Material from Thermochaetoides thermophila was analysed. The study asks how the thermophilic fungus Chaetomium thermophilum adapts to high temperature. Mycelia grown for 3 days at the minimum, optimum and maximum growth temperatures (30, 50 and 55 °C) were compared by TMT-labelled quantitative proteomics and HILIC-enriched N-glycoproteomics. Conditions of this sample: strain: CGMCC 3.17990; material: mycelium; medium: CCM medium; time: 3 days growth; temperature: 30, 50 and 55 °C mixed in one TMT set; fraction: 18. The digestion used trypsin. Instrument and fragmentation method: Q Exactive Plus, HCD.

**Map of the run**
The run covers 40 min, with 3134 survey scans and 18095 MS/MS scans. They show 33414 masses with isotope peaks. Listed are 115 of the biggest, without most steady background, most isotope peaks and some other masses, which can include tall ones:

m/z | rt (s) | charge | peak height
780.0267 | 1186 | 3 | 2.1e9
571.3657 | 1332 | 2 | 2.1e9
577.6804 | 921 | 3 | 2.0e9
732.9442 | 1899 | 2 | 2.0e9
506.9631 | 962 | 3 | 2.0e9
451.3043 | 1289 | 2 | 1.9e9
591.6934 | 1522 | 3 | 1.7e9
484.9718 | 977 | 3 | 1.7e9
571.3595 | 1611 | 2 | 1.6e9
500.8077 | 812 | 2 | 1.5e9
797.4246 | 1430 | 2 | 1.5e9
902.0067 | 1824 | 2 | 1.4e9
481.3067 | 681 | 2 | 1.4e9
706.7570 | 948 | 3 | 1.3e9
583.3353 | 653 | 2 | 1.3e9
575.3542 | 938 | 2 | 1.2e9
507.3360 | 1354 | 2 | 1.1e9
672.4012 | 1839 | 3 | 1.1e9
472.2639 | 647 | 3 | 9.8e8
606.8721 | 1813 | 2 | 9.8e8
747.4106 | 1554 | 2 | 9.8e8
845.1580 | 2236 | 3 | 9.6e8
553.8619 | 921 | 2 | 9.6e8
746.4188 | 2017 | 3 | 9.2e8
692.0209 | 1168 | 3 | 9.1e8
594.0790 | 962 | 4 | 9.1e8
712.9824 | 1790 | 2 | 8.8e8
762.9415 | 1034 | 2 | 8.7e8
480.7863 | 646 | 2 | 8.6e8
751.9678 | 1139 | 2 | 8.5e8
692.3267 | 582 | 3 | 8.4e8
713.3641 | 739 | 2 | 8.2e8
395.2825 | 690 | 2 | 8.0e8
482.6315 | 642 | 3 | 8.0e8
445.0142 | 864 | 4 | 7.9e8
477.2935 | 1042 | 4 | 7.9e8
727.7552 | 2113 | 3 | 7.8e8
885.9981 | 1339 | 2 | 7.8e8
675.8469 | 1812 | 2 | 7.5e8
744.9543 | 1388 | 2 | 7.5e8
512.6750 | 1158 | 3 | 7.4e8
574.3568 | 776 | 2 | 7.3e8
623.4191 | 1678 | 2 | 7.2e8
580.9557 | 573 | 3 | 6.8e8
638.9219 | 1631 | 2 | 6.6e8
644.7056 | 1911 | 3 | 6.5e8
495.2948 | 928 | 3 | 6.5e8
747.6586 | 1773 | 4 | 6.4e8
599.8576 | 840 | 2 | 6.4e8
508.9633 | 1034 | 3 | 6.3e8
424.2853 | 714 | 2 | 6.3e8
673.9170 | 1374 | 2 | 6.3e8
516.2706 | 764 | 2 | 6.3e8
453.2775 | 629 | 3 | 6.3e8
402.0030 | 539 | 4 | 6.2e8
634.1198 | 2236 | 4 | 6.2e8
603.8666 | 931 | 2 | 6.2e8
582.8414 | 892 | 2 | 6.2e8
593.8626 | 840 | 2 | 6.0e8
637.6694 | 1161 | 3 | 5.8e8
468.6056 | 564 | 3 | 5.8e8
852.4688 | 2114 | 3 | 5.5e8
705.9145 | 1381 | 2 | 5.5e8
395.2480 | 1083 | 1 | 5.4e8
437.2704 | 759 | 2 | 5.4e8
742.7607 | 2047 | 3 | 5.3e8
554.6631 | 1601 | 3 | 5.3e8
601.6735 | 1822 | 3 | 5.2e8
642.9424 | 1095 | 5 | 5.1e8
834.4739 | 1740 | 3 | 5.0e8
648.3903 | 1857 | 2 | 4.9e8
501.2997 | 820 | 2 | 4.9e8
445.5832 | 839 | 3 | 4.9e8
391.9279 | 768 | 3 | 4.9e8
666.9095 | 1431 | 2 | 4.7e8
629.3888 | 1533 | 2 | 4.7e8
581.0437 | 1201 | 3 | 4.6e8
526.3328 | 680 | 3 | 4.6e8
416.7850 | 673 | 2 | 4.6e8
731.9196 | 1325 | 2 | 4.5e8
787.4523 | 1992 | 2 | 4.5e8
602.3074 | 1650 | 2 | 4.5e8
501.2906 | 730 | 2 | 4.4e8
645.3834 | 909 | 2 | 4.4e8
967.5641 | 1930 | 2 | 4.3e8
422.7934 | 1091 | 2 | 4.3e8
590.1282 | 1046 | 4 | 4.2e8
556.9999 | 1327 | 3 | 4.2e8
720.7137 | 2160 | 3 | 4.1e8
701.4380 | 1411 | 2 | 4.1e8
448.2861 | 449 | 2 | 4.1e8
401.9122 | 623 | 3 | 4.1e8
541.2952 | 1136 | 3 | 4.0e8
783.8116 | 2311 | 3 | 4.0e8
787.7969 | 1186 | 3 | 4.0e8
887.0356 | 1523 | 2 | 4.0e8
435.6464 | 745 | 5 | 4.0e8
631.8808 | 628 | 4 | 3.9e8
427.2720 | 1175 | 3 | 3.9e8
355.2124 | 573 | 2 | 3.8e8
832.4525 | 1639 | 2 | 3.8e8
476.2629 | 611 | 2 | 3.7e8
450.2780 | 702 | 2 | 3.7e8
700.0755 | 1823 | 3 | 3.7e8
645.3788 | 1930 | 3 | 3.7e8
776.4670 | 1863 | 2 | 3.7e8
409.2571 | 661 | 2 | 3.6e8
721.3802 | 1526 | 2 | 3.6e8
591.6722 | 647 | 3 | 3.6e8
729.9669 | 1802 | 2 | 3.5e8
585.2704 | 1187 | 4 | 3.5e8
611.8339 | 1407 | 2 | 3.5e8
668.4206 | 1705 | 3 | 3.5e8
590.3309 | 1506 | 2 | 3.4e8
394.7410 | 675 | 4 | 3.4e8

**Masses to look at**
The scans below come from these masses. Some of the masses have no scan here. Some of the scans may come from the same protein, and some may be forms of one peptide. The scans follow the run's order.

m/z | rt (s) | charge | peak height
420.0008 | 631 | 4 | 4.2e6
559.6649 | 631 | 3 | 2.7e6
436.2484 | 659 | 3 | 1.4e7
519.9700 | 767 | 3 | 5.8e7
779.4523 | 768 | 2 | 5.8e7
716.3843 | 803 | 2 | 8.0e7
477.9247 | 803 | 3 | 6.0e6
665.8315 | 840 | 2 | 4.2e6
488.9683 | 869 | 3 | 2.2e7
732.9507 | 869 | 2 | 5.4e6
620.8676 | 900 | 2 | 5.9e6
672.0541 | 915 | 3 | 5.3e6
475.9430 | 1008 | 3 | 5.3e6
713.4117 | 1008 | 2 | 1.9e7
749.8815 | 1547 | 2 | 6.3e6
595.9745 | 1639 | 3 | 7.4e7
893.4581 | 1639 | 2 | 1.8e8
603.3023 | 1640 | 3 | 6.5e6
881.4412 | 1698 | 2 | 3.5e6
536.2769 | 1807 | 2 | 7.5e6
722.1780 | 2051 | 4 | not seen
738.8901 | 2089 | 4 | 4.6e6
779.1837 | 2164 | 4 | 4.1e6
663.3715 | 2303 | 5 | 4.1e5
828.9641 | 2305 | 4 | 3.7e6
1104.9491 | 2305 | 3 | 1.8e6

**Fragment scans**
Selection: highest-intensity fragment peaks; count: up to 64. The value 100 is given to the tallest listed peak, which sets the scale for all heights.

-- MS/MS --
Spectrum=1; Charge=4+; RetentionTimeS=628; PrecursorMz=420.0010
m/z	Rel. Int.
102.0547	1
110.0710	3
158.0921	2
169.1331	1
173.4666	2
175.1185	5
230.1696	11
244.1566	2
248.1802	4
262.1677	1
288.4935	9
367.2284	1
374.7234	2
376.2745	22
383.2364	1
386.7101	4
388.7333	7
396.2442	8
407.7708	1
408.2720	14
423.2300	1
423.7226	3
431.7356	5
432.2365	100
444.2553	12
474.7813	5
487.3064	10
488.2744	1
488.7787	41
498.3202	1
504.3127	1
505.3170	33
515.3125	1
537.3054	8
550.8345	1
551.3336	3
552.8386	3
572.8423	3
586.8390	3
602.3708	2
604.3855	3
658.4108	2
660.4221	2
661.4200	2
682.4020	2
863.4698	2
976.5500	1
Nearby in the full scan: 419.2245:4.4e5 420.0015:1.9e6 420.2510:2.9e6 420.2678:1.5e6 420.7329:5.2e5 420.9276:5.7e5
Sequence: [+229.1629]-HRPQDLPVEK[+229.1629], probability 0.99
Matched peaks:
102.0547 immonium E
110.0710 immonium H
230.1696 whole tag
244.1566 y2-H2O++
262.1677 b2++
288.4935 b5+++
367.2284 b1
374.7234 b4++
376.2745 y1
423.2300 b5-H2O++
423.7226 b5-NH3++
432.2365 b5++
487.3064 y2-H2O
488.7787 b6++
505.3170 y2
537.3054 b7++
586.8390 b8++
602.3708 b3-H2O
604.3855 y3
863.4698 b5
976.5500 b6

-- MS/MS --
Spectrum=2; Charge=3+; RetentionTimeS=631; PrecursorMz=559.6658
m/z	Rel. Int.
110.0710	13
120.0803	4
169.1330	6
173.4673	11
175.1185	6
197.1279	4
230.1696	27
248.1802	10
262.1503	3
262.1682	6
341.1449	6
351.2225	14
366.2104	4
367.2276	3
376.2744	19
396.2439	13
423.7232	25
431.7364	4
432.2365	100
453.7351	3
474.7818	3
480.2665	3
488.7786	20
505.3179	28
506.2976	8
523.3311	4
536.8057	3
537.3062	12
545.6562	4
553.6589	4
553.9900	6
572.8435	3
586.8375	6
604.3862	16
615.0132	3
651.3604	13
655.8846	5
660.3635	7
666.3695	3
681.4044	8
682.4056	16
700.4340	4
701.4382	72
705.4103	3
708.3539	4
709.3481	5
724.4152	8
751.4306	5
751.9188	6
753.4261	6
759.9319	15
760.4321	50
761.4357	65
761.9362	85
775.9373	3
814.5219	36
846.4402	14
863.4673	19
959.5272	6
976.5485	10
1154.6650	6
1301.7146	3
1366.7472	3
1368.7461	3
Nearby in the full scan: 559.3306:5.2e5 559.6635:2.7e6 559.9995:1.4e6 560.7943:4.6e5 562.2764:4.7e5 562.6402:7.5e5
Same neutral mass as scan 1, at another charge and at about the same time. Recurring here: that scan's b5++, b6, b6++, b7++, b8++, y1, y2 and y3.
Sequence: [+229.1629]-HRPQDLPVEK[+229.1629], probability 0.99
Matched peaks:
110.0710 immonium H
169.1330 internal PV-CO
197.1279 internal PV
230.1696 whole tag
262.1682 b2++
341.1449 internal PQD
351.2225 y4++
366.2104 b4-NH3++
367.2276 b1
376.2744 y1
423.7232 b5-NH3++
432.2365 b5++
480.2665 b6-NH3++
488.7786 b6++
505.3179 y2
506.2976 b2-NH3
523.3311 b2
537.3062 b7++
553.6589 precursor-H2O+++
553.9900 precursor-NH3+++
586.8375 b8++
604.3862 y3
651.3604 b9++
655.8846 y9++
701.4382 y4
814.5219 y5
846.4402 b5-NH3
863.4673 b5
959.5272 b6-NH3
976.5485 b6
1154.6650 y8
1301.7146 b9

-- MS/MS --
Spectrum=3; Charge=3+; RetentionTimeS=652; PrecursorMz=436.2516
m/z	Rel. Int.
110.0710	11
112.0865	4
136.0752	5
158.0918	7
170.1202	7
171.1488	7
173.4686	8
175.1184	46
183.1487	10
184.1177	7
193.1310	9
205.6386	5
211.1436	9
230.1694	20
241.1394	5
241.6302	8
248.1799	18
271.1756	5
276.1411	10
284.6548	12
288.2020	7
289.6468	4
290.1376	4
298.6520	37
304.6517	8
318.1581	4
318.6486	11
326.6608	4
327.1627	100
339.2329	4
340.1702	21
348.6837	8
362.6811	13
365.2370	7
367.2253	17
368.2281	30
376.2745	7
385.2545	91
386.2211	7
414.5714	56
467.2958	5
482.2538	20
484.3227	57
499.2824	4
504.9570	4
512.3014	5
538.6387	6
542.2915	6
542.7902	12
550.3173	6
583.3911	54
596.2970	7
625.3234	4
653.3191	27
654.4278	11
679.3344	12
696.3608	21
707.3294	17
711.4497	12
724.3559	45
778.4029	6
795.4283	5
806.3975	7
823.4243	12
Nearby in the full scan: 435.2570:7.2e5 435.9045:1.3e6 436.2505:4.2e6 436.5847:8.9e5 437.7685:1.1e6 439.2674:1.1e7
Sequence: [+229.1629]-HDNGAVVPLR, probability 0.99
Matched peaks:
110.0710 immonium H
112.0865 immonium R-NH3
158.0918 y1-NH3
175.1184 y1
183.1487 internal PL-CO
184.1177 b1++
193.1310 y3++
211.1436 internal PL
230.1694 whole tag
241.6302 b2++
271.1756 y2-NH3
288.2020 y2
289.6468 b3-H2O++
290.1376 b3-NH3++
298.6520 b3++
318.1581 b4-H2O++
318.6486 b4-NH3++
327.1627 b4++
339.2329 a1
362.6811 b5++
367.2253 b1
368.2281 y3-NH3
385.2545 y3
467.2958 y4-NH3
482.2538 b2
484.3227 y4
583.3911 y5
596.2970 b3
625.3234 a4
653.3191 b4
654.4278 y6
696.3608 a5
707.3294 b5-NH3
711.4497 y7
724.3559 b5
795.4283 a6
806.3975 b6-NH3
823.4243 b6

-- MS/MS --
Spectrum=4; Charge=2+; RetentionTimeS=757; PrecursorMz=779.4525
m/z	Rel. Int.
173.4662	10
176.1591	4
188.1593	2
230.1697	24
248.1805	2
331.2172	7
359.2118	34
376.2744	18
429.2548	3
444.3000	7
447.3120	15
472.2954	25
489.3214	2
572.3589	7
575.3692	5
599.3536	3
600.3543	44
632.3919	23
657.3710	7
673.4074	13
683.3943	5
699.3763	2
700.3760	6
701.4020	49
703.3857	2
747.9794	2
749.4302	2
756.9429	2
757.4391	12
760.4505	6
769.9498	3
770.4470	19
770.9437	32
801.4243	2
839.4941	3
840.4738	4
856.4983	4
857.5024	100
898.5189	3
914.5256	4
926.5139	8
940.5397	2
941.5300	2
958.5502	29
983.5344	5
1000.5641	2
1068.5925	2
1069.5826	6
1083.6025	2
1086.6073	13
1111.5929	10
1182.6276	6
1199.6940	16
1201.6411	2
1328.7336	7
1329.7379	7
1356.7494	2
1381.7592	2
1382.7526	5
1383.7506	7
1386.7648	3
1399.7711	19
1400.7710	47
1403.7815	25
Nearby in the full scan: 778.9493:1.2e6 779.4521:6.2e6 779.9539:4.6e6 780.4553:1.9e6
Sequence: [+229.1629]-ELQTPQGQAK[+229.1629], probability 0.99
Matched peaks:
230.1697 whole tag
331.2172 a1
359.2118 b1
376.2744 y1
429.2548 y6++
444.3000 a2
447.3120 y2
472.2954 b2
572.3589 a3
575.3692 y3
600.3543 b3
632.3919 y4
673.4074 a4
683.3943 b4-H2O
701.4020 b4
760.4505 y5
770.4470 precursor-H2O++
770.9437 precursor-NH3++
840.4738 y6-NH3
857.5024 y6
898.5189 a6
926.5139 b6
940.5397 y7-H2O
941.5300 y7-NH3
958.5502 y7
983.5344 b7
1068.5925 y8-H2O
1069.5826 y8-NH3
1083.6025 a8
1086.6073 y8
1111.5929 b8
1182.6276 b9
1199.6940 y9

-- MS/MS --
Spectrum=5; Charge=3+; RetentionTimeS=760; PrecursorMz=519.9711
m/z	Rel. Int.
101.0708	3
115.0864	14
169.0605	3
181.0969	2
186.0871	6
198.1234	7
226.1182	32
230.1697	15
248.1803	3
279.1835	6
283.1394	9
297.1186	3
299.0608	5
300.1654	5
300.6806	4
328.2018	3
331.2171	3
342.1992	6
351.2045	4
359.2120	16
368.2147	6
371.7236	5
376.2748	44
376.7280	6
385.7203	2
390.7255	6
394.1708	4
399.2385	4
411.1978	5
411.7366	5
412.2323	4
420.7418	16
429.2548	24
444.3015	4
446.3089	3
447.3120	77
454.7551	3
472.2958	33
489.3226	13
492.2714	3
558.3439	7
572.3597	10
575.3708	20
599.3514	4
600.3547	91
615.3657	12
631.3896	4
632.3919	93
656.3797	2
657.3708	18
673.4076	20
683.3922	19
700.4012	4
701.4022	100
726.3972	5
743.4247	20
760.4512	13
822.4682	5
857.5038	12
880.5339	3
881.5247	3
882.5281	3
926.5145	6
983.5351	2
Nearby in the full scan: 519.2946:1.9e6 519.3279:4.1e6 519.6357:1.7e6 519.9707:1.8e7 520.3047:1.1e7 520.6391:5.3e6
The same neutral mass as scan 4, in a different charge state and at about the same time. Recurring here: that scan's b7, y1, y2, y3, y4, y5, y6 and y6++.
Sequence: [+229.1629]-ELQTPQGQAK[+229.1629], probability 0.99
Matched peaks:
101.0708 immonium Q
186.0871 internal QG
198.1234 internal PQ-CO
226.1182 internal PQ
230.1697 whole tag
283.1394 internal PQG
331.2171 a1
359.2120 b1
376.2748 y1
411.1978 internal PQGQ
420.7418 y6-NH3++
429.2548 y6++
444.3015 a2
447.3120 y2
472.2958 b2
558.3439 y3-NH3
572.3597 a3
575.3708 y3
600.3547 b3
615.3657 y4-NH3
632.3919 y4
673.4076 a4
683.3922 b4-H2O
701.4022 b4
743.4247 y5-NH3
760.4512 y5
857.5038 y6
926.5145 b6
983.5351 b7

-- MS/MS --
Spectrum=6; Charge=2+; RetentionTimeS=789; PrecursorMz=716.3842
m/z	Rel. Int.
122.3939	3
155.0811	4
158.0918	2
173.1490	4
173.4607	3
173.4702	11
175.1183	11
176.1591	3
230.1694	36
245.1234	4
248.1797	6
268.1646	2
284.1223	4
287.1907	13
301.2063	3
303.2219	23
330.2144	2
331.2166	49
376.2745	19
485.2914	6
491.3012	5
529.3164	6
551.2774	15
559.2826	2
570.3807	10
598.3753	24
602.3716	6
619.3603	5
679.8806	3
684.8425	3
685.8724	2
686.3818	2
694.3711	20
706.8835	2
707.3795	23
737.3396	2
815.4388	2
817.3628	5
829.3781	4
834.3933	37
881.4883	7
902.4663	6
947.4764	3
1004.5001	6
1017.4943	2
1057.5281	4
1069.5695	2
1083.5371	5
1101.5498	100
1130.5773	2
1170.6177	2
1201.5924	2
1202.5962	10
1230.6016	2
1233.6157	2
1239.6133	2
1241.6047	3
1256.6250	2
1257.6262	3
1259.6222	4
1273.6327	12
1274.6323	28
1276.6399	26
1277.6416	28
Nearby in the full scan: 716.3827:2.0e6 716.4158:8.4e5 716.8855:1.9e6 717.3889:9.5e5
Sequence: [+229.1629]-TPGLPGESTTSR, probability 0.99
Matched peaks:
155.0811 internal PG
158.0918 y1-NH3
175.1183 y1
230.1694 whole tag
245.1234 y2-NH3
268.1646 internal PGL
284.1223 internal PGE
303.2219 a1
331.2166 b1
485.2914 b3
551.2774 y5
570.3807 a4
598.3753 b4
707.3795 precursor-H2O++
737.3396 y7
817.3628 y8-NH3
834.3933 y8
881.4883 b7
947.4764 y9
1004.5001 y10
1069.5695 b9
1083.5371 y11-H2O
1101.5498 y11
1170.6177 b10
Probably co-isolated: [+229.1629]-ALDSPSVQAASR [z=2] - b3 529.3164, y8 815.4388, y9 902.4663, y10 1017.4943, y11 1130.5773

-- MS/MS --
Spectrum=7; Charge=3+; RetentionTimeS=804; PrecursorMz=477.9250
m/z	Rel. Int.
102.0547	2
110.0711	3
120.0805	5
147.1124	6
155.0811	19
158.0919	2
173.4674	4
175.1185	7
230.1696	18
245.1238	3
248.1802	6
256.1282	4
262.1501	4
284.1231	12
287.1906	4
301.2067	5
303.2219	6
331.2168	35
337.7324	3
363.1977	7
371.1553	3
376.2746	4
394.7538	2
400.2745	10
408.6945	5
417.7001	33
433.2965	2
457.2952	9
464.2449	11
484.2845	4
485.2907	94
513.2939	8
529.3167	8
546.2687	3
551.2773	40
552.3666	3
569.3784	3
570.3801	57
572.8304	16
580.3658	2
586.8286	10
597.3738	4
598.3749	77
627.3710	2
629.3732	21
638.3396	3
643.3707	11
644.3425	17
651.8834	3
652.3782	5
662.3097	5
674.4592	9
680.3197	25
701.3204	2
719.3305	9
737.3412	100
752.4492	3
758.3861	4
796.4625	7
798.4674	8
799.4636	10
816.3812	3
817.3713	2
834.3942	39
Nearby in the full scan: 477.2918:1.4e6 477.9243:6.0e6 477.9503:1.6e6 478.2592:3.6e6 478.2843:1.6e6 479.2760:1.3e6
Same neutral mass as scan 6, at another charge and at about the same time. Shared peaks include scan 6's b1, b3, b4, y1, y5, y7 and y8.
Sequence: [+229.1629]-TPGLPGESTTSR, probability 0.99
Matched peaks:
102.0547 immonium E
155.0811 internal PG
158.0919 y1-NH3
175.1185 y1
230.1696 whole tag
245.1238 y2-NH3
262.1501 y2
284.1231 internal PGE
303.2219 a1
331.2168 b1
363.1977 y3
371.1553 internal PGES
400.2745 a2
408.6945 y8-H2O++
417.7001 y8++
457.2952 a3
464.2449 y4
485.2907 b3
551.2773 y5
570.3801 a4
580.3658 b4-H2O
598.3749 b4
662.3097 y6-H2O
680.3197 y6
719.3305 y7-H2O
737.3412 y7
752.4492 b6
816.3812 y8-H2O
817.3713 y8-NH3
834.3942 y8

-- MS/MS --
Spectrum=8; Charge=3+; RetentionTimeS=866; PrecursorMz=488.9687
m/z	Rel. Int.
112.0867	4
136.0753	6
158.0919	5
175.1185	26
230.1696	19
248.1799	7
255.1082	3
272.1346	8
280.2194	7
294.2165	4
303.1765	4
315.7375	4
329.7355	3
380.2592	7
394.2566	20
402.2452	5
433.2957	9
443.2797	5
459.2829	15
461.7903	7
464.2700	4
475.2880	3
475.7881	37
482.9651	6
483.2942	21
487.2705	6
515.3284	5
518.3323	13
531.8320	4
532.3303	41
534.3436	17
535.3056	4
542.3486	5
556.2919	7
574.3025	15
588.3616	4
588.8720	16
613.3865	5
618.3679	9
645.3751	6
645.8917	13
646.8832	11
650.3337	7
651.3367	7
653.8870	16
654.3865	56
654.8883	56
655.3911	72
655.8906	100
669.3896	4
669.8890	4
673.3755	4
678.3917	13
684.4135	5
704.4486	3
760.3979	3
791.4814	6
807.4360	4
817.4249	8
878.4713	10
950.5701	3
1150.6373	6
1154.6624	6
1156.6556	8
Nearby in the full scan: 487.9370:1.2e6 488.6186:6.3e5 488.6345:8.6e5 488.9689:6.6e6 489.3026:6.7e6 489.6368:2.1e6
Sequence: [+229.1629]-K[+229.1629]AEYIINR, probability 0.99
Matched peaks:
112.0867 immonium R-NH3
136.0753 immonium Y
158.0919 y1-NH3
175.1185 y1
230.1696 whole tag
272.1346 y2-NH3
294.2165 b1++
329.7355 b2++
394.2566 b3++
402.2452 y3
475.7881 b4++
482.9651 precursor-H2O+++
483.2942 precursor-NH3+++
515.3284 y4
532.3303 b5++
588.8720 b6++
645.8917 b7++
678.3917 y5
807.4360 y6
878.4713 y7
950.5701 b4

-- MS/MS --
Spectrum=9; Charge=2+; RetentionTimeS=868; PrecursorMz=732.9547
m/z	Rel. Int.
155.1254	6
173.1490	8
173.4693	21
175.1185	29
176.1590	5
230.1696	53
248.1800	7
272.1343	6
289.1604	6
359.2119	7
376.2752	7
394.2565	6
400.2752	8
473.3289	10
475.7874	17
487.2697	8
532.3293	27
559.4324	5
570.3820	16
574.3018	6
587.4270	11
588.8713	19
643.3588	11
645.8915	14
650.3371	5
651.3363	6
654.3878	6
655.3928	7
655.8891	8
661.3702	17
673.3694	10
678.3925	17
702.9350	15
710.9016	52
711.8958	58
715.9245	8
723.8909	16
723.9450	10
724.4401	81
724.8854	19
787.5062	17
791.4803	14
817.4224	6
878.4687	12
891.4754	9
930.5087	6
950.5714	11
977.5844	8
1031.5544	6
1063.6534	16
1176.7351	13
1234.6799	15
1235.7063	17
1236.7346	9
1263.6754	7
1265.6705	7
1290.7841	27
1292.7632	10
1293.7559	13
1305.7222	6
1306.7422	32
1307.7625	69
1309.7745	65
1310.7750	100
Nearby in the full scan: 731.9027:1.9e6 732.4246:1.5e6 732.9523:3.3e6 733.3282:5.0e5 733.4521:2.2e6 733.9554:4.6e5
The same neutral mass as scan 8, in a different charge state and at about the same time. Shared peaks include scan 8's b4, b4++, b5++, b6++, b7++, y1, y5 and y7.
Sequence: [+229.1629]-K[+229.1629]AEYIINR, probability 0.90
Matched peaks:
175.1185 y1
230.1696 whole tag
272.1343 y2-NH3
289.1604 y2
475.7874 b4++
532.3293 b5++
559.4324 a1
587.4270 b1
588.8713 b6++
645.8915 b7++
661.3702 y5-NH3
678.3925 y5
723.9450 precursor-H2O++
724.4401 precursor-NH3++
787.5062 b3
878.4687 y7
950.5714 b4
1063.6534 b5
1176.7351 b6
1290.7841 b7

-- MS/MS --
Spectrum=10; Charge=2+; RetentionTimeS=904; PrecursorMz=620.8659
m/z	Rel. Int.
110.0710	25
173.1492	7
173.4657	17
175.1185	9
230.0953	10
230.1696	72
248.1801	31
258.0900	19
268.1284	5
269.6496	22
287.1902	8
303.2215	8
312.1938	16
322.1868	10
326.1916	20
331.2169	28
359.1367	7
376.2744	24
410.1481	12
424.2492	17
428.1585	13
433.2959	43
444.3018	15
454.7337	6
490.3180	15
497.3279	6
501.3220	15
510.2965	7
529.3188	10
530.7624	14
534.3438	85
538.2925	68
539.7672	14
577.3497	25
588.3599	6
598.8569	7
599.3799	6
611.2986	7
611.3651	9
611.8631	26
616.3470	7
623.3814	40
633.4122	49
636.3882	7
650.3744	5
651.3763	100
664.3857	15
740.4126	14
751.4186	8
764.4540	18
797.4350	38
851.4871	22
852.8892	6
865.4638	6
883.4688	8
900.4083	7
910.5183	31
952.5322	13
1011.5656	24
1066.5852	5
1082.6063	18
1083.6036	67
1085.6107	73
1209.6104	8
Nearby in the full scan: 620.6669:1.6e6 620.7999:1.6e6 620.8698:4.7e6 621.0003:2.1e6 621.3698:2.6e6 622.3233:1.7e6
Sequence: [+229.1629]-TLGYSGGK[+229.1629], probability 0.99
Matched peaks:
230.1696 whole tag
303.2215 a1
331.2169 b1
376.2744 y1
433.2959 y2
444.3018 b2
490.3180 y3
501.3220 b3
577.3497 y4
611.8631 precursor-H2O++
636.3882 a4
664.3857 b4
740.4126 y5
751.4186 b5
797.4350 y6
865.4638 b7
910.5183 y7

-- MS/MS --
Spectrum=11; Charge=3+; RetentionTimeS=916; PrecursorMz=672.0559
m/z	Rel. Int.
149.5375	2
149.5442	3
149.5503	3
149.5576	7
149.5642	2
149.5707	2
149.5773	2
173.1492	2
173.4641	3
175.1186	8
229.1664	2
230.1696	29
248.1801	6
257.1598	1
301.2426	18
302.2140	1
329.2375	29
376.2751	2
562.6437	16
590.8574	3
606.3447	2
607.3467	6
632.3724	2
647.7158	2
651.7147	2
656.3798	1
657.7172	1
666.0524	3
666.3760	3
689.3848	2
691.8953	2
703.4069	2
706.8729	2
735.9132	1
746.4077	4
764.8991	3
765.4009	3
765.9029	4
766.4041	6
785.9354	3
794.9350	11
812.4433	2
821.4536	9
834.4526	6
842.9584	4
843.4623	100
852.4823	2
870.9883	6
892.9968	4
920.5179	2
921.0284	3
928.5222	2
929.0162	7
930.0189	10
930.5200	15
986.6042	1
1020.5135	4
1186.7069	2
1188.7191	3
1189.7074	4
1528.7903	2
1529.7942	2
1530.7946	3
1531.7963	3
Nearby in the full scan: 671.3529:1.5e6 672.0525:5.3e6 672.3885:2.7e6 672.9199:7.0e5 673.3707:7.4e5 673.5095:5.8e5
Sequence: [+229.1629]-VPPNK[+229.1629]GEMASTAVVR, probability 0.99
Matched peaks:
175.1186 y1
230.1696 whole tag
257.1598 y2-NH3
301.2426 a1
329.2375 b1
562.6437 y14+++
590.8574 b7++
632.3724 y6
656.3798 b8++
666.0524 precursor-H2O+++
666.3760 precursor-NH3+++
689.3848 y11++
691.8953 b9++
703.4069 y7
746.4077 y12++
785.9354 b11++
794.9350 y13++
812.4433 b12-H2O++
821.4536 b12++
834.4526 y8
843.4623 y14++
870.9883 b13++
920.5179 b14++
1020.5135 y10

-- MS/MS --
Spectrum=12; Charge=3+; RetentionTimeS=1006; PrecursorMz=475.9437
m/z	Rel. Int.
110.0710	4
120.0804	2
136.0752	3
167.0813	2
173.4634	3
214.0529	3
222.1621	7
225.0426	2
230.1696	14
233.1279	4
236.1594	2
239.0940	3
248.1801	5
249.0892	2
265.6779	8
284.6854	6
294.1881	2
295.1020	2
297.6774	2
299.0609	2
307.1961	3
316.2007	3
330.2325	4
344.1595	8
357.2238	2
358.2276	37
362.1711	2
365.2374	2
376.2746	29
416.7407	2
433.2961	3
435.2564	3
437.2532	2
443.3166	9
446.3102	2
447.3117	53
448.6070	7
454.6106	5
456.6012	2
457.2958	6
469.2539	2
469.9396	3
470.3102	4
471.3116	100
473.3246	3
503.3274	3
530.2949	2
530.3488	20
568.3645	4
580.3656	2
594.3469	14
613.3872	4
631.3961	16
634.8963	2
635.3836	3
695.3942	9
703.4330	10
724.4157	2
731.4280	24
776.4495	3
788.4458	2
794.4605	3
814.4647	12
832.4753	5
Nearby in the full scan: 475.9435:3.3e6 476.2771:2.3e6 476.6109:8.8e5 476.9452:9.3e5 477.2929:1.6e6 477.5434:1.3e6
Sequence: [+229.1629]-QIPYTM[+15.9949]AK[+229.1629], probability 0.99
Matched peaks:
136.0752 immonium Y
230.1696 whole tag
249.0892 internal TM[+15.9949]
265.6779 y3-CH4SO++
297.6774 y3++
330.2325 a1
344.1595 internal PYT-H2O
358.2276 b1
362.1711 internal PYT
376.2746 y1
443.3166 a2
447.3117 y2
454.6106 precursor-CH4SO+++
469.2539 y6-H2O++
469.9396 precursor-H2O+++
471.3116 b2
530.3488 y3-CH4SO
568.3645 b3
594.3469 y3
631.3961 y4-CH4SO
695.3942 y4
703.4330 a4
731.4280 b4
794.4605 y5-CH4SO
814.4647 b5-H2O
832.4753 b5

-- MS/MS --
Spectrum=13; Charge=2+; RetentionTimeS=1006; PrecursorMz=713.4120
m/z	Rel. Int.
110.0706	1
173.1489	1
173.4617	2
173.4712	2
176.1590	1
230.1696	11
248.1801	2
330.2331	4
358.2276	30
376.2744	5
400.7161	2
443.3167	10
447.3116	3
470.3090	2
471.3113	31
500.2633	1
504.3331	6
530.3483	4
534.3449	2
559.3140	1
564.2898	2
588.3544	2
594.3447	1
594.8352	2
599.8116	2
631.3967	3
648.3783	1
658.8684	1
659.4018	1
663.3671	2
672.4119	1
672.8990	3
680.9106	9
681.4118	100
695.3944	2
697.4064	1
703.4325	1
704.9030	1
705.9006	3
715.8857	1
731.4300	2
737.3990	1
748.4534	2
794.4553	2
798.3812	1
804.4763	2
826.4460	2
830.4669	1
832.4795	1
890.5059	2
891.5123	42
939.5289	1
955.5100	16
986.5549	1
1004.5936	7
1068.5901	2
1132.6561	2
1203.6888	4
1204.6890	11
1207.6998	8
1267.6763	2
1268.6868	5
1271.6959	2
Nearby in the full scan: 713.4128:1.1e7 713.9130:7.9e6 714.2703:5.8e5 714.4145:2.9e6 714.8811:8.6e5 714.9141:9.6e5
Same neutral mass as scan 12, at another charge and at about the same time. Recurring here: scan 12's b1, b2, b4, b5, y1, y2, y3 and y4.
Sequence: [+229.1629]-QIPYTM[+15.9949]AK[+229.1629], probability 0.99
Matched peaks:
230.1696 whole tag
330.2331 a1
358.2276 b1
376.2744 y1
443.3167 a2
447.3116 y2
471.3113 b2
530.3483 y3-CH4SO
594.3447 y3
631.3967 y4-CH4SO
681.4118 precursor-CH4SO++
695.3944 y4
703.4325 a4
704.9030 precursor-NH3++
731.4300 b4
794.4553 y5-CH4SO
804.4763 a5
832.4795 b5
891.5123 y6-CH4SO
955.5100 y6
1004.5936 y7-CH4SO
1068.5901 y7

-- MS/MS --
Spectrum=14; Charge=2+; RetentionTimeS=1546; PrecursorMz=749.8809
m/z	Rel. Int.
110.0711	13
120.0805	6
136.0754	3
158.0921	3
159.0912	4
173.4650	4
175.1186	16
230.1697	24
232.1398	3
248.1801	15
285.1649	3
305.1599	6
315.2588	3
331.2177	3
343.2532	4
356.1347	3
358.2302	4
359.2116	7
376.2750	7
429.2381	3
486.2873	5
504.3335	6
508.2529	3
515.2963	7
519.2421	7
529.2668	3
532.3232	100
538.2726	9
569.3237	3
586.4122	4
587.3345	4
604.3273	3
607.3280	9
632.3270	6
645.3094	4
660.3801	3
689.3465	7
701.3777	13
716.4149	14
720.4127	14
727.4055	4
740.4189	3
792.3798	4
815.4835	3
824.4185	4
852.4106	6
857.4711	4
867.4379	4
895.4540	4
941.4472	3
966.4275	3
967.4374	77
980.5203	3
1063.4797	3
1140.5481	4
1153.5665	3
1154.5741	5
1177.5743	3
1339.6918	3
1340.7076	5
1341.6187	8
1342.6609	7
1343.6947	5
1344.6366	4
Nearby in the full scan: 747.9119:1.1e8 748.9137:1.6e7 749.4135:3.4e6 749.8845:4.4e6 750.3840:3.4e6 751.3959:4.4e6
Sequence: [+229.1629]-EC[+57.0215]LGYDPIFR, probability 0.99
Matched peaks:
120.0805 immonium F
136.0754 immonium Y
158.0921 y1-NH3
175.1186 y1
230.1697 whole tag
305.1599 y2-NH3
331.2177 a1
359.2116 b1
515.2963 y4-NH3
519.2421 b2
532.3232 y4
604.3273 a3
632.3270 b3
689.3465 b4
824.4185 a5
852.4106 b5
867.4379 y7
967.4374 b6
980.5203 y8
1140.5481 y9
1177.5743 b8

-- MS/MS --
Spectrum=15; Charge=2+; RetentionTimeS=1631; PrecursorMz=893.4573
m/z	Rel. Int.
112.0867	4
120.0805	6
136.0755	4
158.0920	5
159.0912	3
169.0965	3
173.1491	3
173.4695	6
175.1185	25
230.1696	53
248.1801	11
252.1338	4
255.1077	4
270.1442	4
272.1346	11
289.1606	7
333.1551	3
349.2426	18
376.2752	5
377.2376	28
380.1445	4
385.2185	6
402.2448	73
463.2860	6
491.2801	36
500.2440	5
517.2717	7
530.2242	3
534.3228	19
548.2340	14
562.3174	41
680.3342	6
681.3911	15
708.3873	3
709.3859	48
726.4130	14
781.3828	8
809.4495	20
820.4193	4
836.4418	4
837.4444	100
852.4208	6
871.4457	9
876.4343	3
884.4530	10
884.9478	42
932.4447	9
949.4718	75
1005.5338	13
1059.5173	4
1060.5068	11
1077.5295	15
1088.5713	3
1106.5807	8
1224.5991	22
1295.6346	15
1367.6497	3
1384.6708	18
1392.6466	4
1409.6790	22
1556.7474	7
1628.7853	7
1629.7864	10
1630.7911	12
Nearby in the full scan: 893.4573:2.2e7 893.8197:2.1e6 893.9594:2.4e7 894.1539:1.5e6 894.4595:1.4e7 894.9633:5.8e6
Sequence: [+229.1629]-FNAFQPATYDLNR, probability 0.99
Matched peaks:
112.0867 immonium R-NH3
120.0805 immonium F
136.0755 immonium Y
158.0920 y1-NH3
169.0965 internal PA
175.1185 y1
230.1696 whole tag
252.1338 internal PAT-H2O
270.1442 internal PAT
272.1346 y2-NH3
289.1606 y2
333.1551 internal NAF
349.2426 a1
377.2376 b1
380.1445 internal TYD
385.2185 y3-NH3
402.2448 y3
463.2860 a2
491.2801 b2
500.2440 y4-NH3
517.2717 y4
534.3228 a3
548.2340 internal PATYD
562.3174 b3
680.3342 y5
681.3911 a4
709.3859 b4
781.3828 y6
809.4495 a5
820.4193 b5-NH3
837.4444 b5
852.4208 y7
884.4530 precursor-H2O++
884.9478 precursor-NH3++
932.4447 y8-NH3
949.4718 y8
1005.5338 b7
1059.5173 y9-H2O
1060.5068 y9-NH3
1077.5295 y9
1088.5713 b8-H2O
1106.5807 b8
1224.5991 y10
1295.6346 y11
1367.6497 b10-NH3
1384.6708 b10
1392.6466 y12-NH3
1409.6790 y12

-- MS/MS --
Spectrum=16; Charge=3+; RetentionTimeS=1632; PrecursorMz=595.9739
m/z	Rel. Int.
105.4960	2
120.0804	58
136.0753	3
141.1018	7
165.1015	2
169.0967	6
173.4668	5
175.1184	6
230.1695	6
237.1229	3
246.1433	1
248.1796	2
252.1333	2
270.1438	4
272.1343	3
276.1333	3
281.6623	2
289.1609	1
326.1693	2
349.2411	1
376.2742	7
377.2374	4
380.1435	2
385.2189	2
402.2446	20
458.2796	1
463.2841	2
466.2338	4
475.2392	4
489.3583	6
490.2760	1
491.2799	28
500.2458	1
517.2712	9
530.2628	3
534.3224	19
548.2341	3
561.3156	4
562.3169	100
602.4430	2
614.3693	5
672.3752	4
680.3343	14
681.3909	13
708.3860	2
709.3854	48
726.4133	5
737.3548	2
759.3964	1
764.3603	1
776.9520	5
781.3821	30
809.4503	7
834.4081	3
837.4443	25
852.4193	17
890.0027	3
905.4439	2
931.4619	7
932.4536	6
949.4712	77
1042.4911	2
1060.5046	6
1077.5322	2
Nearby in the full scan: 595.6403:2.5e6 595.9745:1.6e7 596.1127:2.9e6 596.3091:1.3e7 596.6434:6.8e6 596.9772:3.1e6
Same neutral mass as scan 15, in a different charge state and at about the same time. Recurring here: that scan's y2, y3, y4, y5, y6, y7, y8 and y9.
Sequence: [+229.1629]-FNAFQPATYDLNR, probability 0.99
Matched peaks:
120.0804 immonium F
136.0753 immonium Y
141.1018 internal PA-CO
169.0967 internal PA
175.1184 y1
230.1695 whole tag
252.1333 internal PAT-H2O
270.1438 internal PAT
272.1343 y2-NH3
276.1333 internal FQ
289.1609 y2
349.2411 a1
377.2374 b1
380.1435 internal TYD
385.2189 y3-NH3
402.2446 y3
463.2841 a2
466.2338 y8-H2O++
475.2392 y8++
491.2799 b2
500.2458 y4-NH3
517.2712 y4
530.2628 y9-H2O++
534.3224 a3
548.2341 internal PATYD
562.3169 b3
680.3343 y5
681.3909 a4
709.3854 b4
764.3603 y6-NH3
781.3821 y6
809.4503 a5
834.4081 y7-H2O
837.4443 b5
852.4193 y7
931.4619 y8-H2O
949.4712 y8
1060.5046 y9-NH3
1077.5322 y9

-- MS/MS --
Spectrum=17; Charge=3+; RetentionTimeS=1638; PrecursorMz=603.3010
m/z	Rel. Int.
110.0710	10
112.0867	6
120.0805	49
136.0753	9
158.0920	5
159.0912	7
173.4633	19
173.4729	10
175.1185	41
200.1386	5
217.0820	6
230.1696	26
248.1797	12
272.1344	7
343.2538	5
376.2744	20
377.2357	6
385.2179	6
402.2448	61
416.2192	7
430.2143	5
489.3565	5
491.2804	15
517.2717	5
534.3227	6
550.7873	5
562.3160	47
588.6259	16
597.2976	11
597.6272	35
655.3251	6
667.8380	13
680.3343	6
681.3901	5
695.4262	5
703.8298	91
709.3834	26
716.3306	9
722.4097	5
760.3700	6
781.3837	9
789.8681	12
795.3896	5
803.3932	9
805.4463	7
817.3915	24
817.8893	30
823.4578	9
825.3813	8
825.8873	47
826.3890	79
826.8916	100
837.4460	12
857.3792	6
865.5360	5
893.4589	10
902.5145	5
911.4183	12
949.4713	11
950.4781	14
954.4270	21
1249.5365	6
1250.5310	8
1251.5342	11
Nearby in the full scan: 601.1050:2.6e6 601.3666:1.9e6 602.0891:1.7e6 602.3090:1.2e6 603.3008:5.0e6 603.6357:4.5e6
Sequence: no peptide assigned

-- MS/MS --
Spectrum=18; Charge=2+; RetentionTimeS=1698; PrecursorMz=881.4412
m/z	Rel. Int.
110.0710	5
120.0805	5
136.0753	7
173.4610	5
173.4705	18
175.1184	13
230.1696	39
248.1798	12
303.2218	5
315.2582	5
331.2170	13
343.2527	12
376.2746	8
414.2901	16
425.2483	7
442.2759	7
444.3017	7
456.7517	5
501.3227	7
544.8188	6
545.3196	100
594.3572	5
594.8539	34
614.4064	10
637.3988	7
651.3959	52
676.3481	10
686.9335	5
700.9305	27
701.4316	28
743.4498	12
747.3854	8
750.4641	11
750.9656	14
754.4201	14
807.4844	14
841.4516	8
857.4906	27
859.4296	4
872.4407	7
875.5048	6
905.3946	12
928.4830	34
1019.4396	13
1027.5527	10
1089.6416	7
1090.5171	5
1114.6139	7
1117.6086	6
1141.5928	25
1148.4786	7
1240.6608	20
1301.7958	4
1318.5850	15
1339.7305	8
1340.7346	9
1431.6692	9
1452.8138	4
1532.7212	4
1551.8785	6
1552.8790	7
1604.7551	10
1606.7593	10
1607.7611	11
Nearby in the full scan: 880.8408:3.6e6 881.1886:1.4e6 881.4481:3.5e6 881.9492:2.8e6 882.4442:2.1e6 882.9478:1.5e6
Sequence: [+229.1629]-TLGLENPYFC[+57.0215]YR, probability 0.99
Matched peaks:
120.0805 immonium F
136.0753 immonium Y
175.1184 y1
230.1696 whole tag
303.2218 a1
331.2170 b1
444.3017 b2
501.3227 b3
614.4064 b4
743.4498 b5
857.4906 b6
872.4407 precursor-H2O++
905.3946 y6
1019.4396 y7
1117.6086 b8
1148.4786 y8
1318.5850 y10
1431.6692 y11

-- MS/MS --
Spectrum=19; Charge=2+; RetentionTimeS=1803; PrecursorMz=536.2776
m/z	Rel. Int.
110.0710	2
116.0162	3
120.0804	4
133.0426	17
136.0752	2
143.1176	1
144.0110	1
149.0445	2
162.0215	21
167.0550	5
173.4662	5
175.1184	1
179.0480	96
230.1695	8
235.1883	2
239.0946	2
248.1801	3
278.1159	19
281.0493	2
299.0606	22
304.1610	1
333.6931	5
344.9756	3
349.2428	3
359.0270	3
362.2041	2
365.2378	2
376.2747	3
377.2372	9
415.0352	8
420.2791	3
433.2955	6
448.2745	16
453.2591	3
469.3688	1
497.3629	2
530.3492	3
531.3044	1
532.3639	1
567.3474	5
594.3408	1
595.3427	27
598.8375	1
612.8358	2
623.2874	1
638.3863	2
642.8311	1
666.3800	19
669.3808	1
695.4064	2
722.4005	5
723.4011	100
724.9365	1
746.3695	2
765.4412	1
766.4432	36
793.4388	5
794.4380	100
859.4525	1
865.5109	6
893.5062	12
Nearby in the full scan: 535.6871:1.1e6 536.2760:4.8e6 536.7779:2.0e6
Sequence: [+229.1629]-FAFAGAVC[+57.0215], probability 0.99
Matched peaks:
120.0804 immonium F
133.0426 immonium C(cam)
179.0480 y1
230.1695 whole tag
278.1159 y2
349.2428 a1
377.2372 b1
420.2791 a2
448.2745 b2
567.3474 a3
595.3427 b3
638.3863 a4
666.3800 b4
695.4064 a5
723.4011 b5
766.4432 a6
794.4380 b6
865.5109 a7
893.5062 b7

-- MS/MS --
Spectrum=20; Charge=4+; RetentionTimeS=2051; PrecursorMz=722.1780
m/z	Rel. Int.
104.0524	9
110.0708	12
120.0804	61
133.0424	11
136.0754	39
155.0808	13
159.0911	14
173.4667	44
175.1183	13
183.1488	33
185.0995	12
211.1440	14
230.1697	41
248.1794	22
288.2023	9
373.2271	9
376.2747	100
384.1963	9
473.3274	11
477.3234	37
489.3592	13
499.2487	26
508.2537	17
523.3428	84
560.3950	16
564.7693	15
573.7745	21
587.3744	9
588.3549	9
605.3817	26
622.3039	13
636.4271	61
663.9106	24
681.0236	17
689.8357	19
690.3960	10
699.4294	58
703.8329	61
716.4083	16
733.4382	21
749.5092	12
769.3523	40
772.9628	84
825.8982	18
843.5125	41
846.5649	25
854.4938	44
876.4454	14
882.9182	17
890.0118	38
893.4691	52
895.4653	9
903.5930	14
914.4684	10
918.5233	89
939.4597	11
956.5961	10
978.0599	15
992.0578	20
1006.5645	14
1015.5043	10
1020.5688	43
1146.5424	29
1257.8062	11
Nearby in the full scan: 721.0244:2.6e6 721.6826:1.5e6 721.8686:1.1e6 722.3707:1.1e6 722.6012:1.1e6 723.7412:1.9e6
Sequence: [+229.1629]-ILK[+229.1629]NE[+57.0215]GVGAFYAGFGPILFK[+229.1629], probability 0.65
Matched peaks:
120.0804 immonium F
136.0754 immonium Y
155.0808 internal GP
183.1488 internal PI-CO
211.1440 internal PI
230.1697 whole tag
376.2747 y1
523.3428 y2
636.4271 y3
663.9106 b8++
699.4294 b9++
749.5092 y4
772.9628 b10++
846.5649 y5
854.4938 b11++
890.0118 b12++
903.5930 y6
918.5233 b13++
992.0578 b14++
1020.5688 b15++

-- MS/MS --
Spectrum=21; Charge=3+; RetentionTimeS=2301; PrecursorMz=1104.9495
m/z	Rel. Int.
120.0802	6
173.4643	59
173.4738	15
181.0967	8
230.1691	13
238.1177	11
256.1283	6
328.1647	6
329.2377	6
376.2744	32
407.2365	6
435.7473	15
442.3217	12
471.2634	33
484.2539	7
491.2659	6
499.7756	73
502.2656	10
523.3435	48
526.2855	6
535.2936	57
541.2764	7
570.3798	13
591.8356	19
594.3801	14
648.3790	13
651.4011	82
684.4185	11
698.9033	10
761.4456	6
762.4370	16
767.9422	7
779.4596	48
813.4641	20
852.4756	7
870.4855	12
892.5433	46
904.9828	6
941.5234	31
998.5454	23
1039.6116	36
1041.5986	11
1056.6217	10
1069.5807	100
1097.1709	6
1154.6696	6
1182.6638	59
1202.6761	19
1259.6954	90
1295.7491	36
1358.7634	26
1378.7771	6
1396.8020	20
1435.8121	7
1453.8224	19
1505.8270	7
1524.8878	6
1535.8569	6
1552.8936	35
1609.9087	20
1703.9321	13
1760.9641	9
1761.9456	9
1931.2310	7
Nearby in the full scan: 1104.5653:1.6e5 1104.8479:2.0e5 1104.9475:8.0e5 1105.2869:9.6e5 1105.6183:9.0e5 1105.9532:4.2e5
Sequence: [+229.1629]-VIQNEGAGALLTGVGPTFVGYFLQGAFK[+229.1629], probability 0.99
Matched peaks:
120.0802 immonium F
230.1691 whole tag
238.1177 internal GPT-H2O
256.1283 internal GPT
329.2377 b1
376.2744 y1
442.3217 b2
502.2656 internal PTFVG
523.3435 y2
570.3798 b3
594.3801 y3
651.4011 y4
684.4185 b4
762.4370 y5-NH3
779.4596 y5
813.4641 b5
852.4756 y13++
870.4855 b6
892.5433 y6
941.5234 b7
998.5454 b8
1039.6116 y7
1069.5807 b9
1154.6696 a10
1182.6638 b10
1202.6761 y8
1259.6954 y9
1295.7491 b11
1358.7634 y10
1378.7771 b12-H2O
1396.8020 b12
1435.8121 b13-H2O
1453.8224 b13
1505.8270 y11
1524.8878 a14
1535.8569 b14-NH3
1552.8936 b14
1609.9087 b15
1703.9321 y13
1760.9641 y14

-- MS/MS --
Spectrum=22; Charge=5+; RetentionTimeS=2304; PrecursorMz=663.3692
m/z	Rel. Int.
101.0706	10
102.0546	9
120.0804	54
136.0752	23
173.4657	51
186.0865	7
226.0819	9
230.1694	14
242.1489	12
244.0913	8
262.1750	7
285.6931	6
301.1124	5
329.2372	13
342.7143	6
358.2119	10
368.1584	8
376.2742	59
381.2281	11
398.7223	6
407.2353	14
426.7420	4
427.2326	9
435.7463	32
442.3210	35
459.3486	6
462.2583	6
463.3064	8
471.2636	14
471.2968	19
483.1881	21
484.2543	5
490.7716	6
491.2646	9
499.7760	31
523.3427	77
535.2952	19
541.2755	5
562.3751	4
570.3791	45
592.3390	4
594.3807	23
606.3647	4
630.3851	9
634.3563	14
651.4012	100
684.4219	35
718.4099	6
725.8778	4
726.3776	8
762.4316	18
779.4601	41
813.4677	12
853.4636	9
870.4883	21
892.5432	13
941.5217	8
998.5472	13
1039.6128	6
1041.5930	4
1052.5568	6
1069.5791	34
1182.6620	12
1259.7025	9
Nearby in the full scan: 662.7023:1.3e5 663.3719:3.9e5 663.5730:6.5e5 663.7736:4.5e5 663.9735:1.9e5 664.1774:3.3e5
The same neutral mass as scan 21, in a different charge state and at about the same time. Recurring here: that scan's y1, y2, y3, y4, y5, y6, y7 and y9.
Sequence: [+229.1629]-VIQNEGAGALLTGVGPTFVGYFLQGAFK[+229.1629], probability 0.99
Matched peaks:
101.0706 immonium Q
102.0546 immonium E
120.0804 immonium F
136.0752 immonium Y
186.0865 internal QG
226.0819 internal NE-H2O
230.1694 whole tag
242.1489 internal IQ
244.0913 internal NE
262.1750 y2++
301.1124 internal NEG
329.2372 b1
368.1584 internal GYF
376.2742 y1
442.3210 b2
523.3427 y2
570.3791 b3
594.3807 y3
651.4012 y4
684.4219 b4
762.4316 y5-NH3
779.4601 y5
813.4677 b5
853.4636 b6-NH3
870.4883 b6
892.5432 y6
941.5217 b7
998.5472 b8
1039.6128 y7
1041.5930 a9
1052.5568 b9-NH3
1069.5791 b9
1182.6620 b10
1259.7025 y9

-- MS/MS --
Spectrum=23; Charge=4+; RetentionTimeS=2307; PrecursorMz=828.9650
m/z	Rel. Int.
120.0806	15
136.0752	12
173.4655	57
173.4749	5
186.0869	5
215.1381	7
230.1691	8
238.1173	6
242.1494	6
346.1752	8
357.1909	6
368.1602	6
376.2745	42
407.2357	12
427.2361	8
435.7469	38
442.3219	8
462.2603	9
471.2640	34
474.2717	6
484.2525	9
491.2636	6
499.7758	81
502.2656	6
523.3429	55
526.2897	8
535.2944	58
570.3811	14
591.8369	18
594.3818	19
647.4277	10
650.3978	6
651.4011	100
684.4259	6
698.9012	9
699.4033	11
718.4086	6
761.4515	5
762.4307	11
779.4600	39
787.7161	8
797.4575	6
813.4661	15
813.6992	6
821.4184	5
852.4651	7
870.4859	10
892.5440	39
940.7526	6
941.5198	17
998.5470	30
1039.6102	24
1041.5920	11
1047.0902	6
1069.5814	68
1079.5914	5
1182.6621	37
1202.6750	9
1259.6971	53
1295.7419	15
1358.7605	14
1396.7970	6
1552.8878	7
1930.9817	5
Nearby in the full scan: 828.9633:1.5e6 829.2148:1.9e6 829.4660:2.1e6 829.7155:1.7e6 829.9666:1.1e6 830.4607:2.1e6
Same neutral mass as scan 21, at another charge and at about the same time. Shared peaks include that scan's y4, y5, y6, y7, y8, y9, y10 and y13++.
Sequence: [+229.1629]-VIQNEGAGALLTGVGPTFVGYFLQGAFK[+229.1629], probability 0.99
Matched peaks:
120.0806 immonium F
136.0752 immonium Y
186.0869 internal QG
215.1381 internal LT
230.1691 whole tag
242.1494 internal IQ
346.1752 internal PTF
368.1602 internal GYF
376.2745 y1
442.3219 b2
502.2656 internal PTFVG
523.3429 y2
570.3811 b3
594.3818 y3
651.4011 y4
684.4259 b4
762.4307 y5-NH3
779.4600 y5
813.4661 b5
852.4651 y13++
870.4859 b6
892.5440 y6
941.5198 b7
998.5470 b8
1039.6102 y7
1041.5920 a9
1069.5814 b9
1182.6621 b10
1202.6750 y8
1259.6971 y9
1295.7419 b11
1358.7605 y10
1396.7970 b12
1552.8878 b14

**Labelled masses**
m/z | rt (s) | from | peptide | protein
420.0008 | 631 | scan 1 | [+229.1629]-HRPQDLPVEK[+229.1629] | chitinase (G0S2X6)
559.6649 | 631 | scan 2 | [+229.1629]-HRPQDLPVEK[+229.1629] | chitinase (G0S2X6)
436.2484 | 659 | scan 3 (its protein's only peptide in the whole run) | [+229.1629]-HDNGAVVPLR | S-adenosylmethionine synthase (G0S098) (rests on one peptide)
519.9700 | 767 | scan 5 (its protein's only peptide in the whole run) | [+229.1629]-ELQTPQGQAK[+229.1629] | NADP-dependent oxidoreductase domain-containing protein (G0SI00) (rests on one peptide)
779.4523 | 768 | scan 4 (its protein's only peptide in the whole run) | [+229.1629]-ELQTPQGQAK[+229.1629] | NADP-dependent oxidoreductase domain-containing protein (G0SI00) (rests on one peptide)
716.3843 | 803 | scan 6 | [+229.1629]-TPGLPGESTTSR | Putative mitochondrial phosphate carrier protein (G0RY88)
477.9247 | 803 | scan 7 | [+229.1629]-TPGLPGESTTSR | Putative mitochondrial phosphate carrier protein (G0RY88)
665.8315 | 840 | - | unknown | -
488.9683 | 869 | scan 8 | [+229.1629]-K[+229.1629]AEYIINR | chitinase (G0S2X6)
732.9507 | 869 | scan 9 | [+229.1629]-K[+229.1629]AEYIINR | chitinase (G0S2X6)
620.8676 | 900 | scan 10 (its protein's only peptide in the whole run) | [+229.1629]-TLGYSGGK[+229.1629] | Choline kinase-like protein (G0S1N1) (rests on one peptide)
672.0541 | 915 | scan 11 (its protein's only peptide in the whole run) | [+229.1629]-VPPNK[+229.1629]GEMASTAVVR | Putative FMN binding protein (G0SAQ1) (rests on one peptide)
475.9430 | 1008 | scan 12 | [+229.1629]-QIPYTM[+15.9949]AK[+229.1629] | Putative mitochondrial phosphate carrier protein (G0RY88)
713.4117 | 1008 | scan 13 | [+229.1629]-QIPYTM[+15.9949]AK[+229.1629] | Putative mitochondrial phosphate carrier protein (G0RY88)
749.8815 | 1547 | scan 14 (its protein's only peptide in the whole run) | [+229.1629]-EC[+57.0215]LGYDPIFR | Zn(2)-C6 fungal-type domain-containing protein (G0S4M6) (rests on one peptide)
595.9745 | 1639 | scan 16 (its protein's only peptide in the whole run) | [+229.1629]-FNAFQPATYDLNR | ATP synthase subunit d, mitochondrial (G0S1Q8) (rests on one peptide)
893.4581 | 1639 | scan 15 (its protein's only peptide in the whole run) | [+229.1629]-FNAFQPATYDLNR | ATP synthase subunit d, mitochondrial (G0S1Q8) (rests on one peptide)
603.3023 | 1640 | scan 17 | unknown | -
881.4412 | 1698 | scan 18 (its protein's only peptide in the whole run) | [+229.1629]-TLGLENPYFC[+57.0215]YR | Uncharacterized protein (G0SH65) (rests on one peptide)
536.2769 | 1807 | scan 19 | [+229.1629]-FAFAGAVC[+57.0215] | Putative mitochondrial phosphate carrier protein (G0RY88)
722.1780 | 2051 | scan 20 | [+229.1629]-ILK[+229.1629]NE[+57.0215]GVGAFYAGFGPILFK[+229.1629] (uncertain) | Putative mitochondrial phosphate carrier protein (G0RY88), if the peptide is right
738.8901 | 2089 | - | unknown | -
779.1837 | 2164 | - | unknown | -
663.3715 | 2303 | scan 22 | [+229.1629]-VIQNEGAGALLTGVGPTFVGYFLQGAFK[+229.1629] | Putative mitochondrial phosphate carrier protein (G0RY88)
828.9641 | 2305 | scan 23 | [+229.1629]-VIQNEGAGALLTGVGPTFVGYFLQGAFK[+229.1629] | Putative mitochondrial phosphate carrier protein (G0RY88)
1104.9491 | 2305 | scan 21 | [+229.1629]-VIQNEGAGALLTGVGPTFVGYFLQGAFK[+229.1629] | Putative mitochondrial phosphate carrier protein (G0RY88)

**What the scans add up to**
- Scans 1, 2, 8 and 9: 2 peptides of chitinase (CTHT_0018850, G0S2X6, Chaetomium thermophilum). These scans cover residues 25-34 and 337-344 of its 402 residues.
- Scans 6, 7, 12, 13, 19, 21, 22 and 23: 4 peptides of Putative mitochondrial phosphate carrier protein (CTHT_0005820, G0RY88, Chaetomium thermophilum). These scans cover residues 18-25, 61-88, 178-185 and 242-253 of its 293 residues. Scan 20 may belong here too.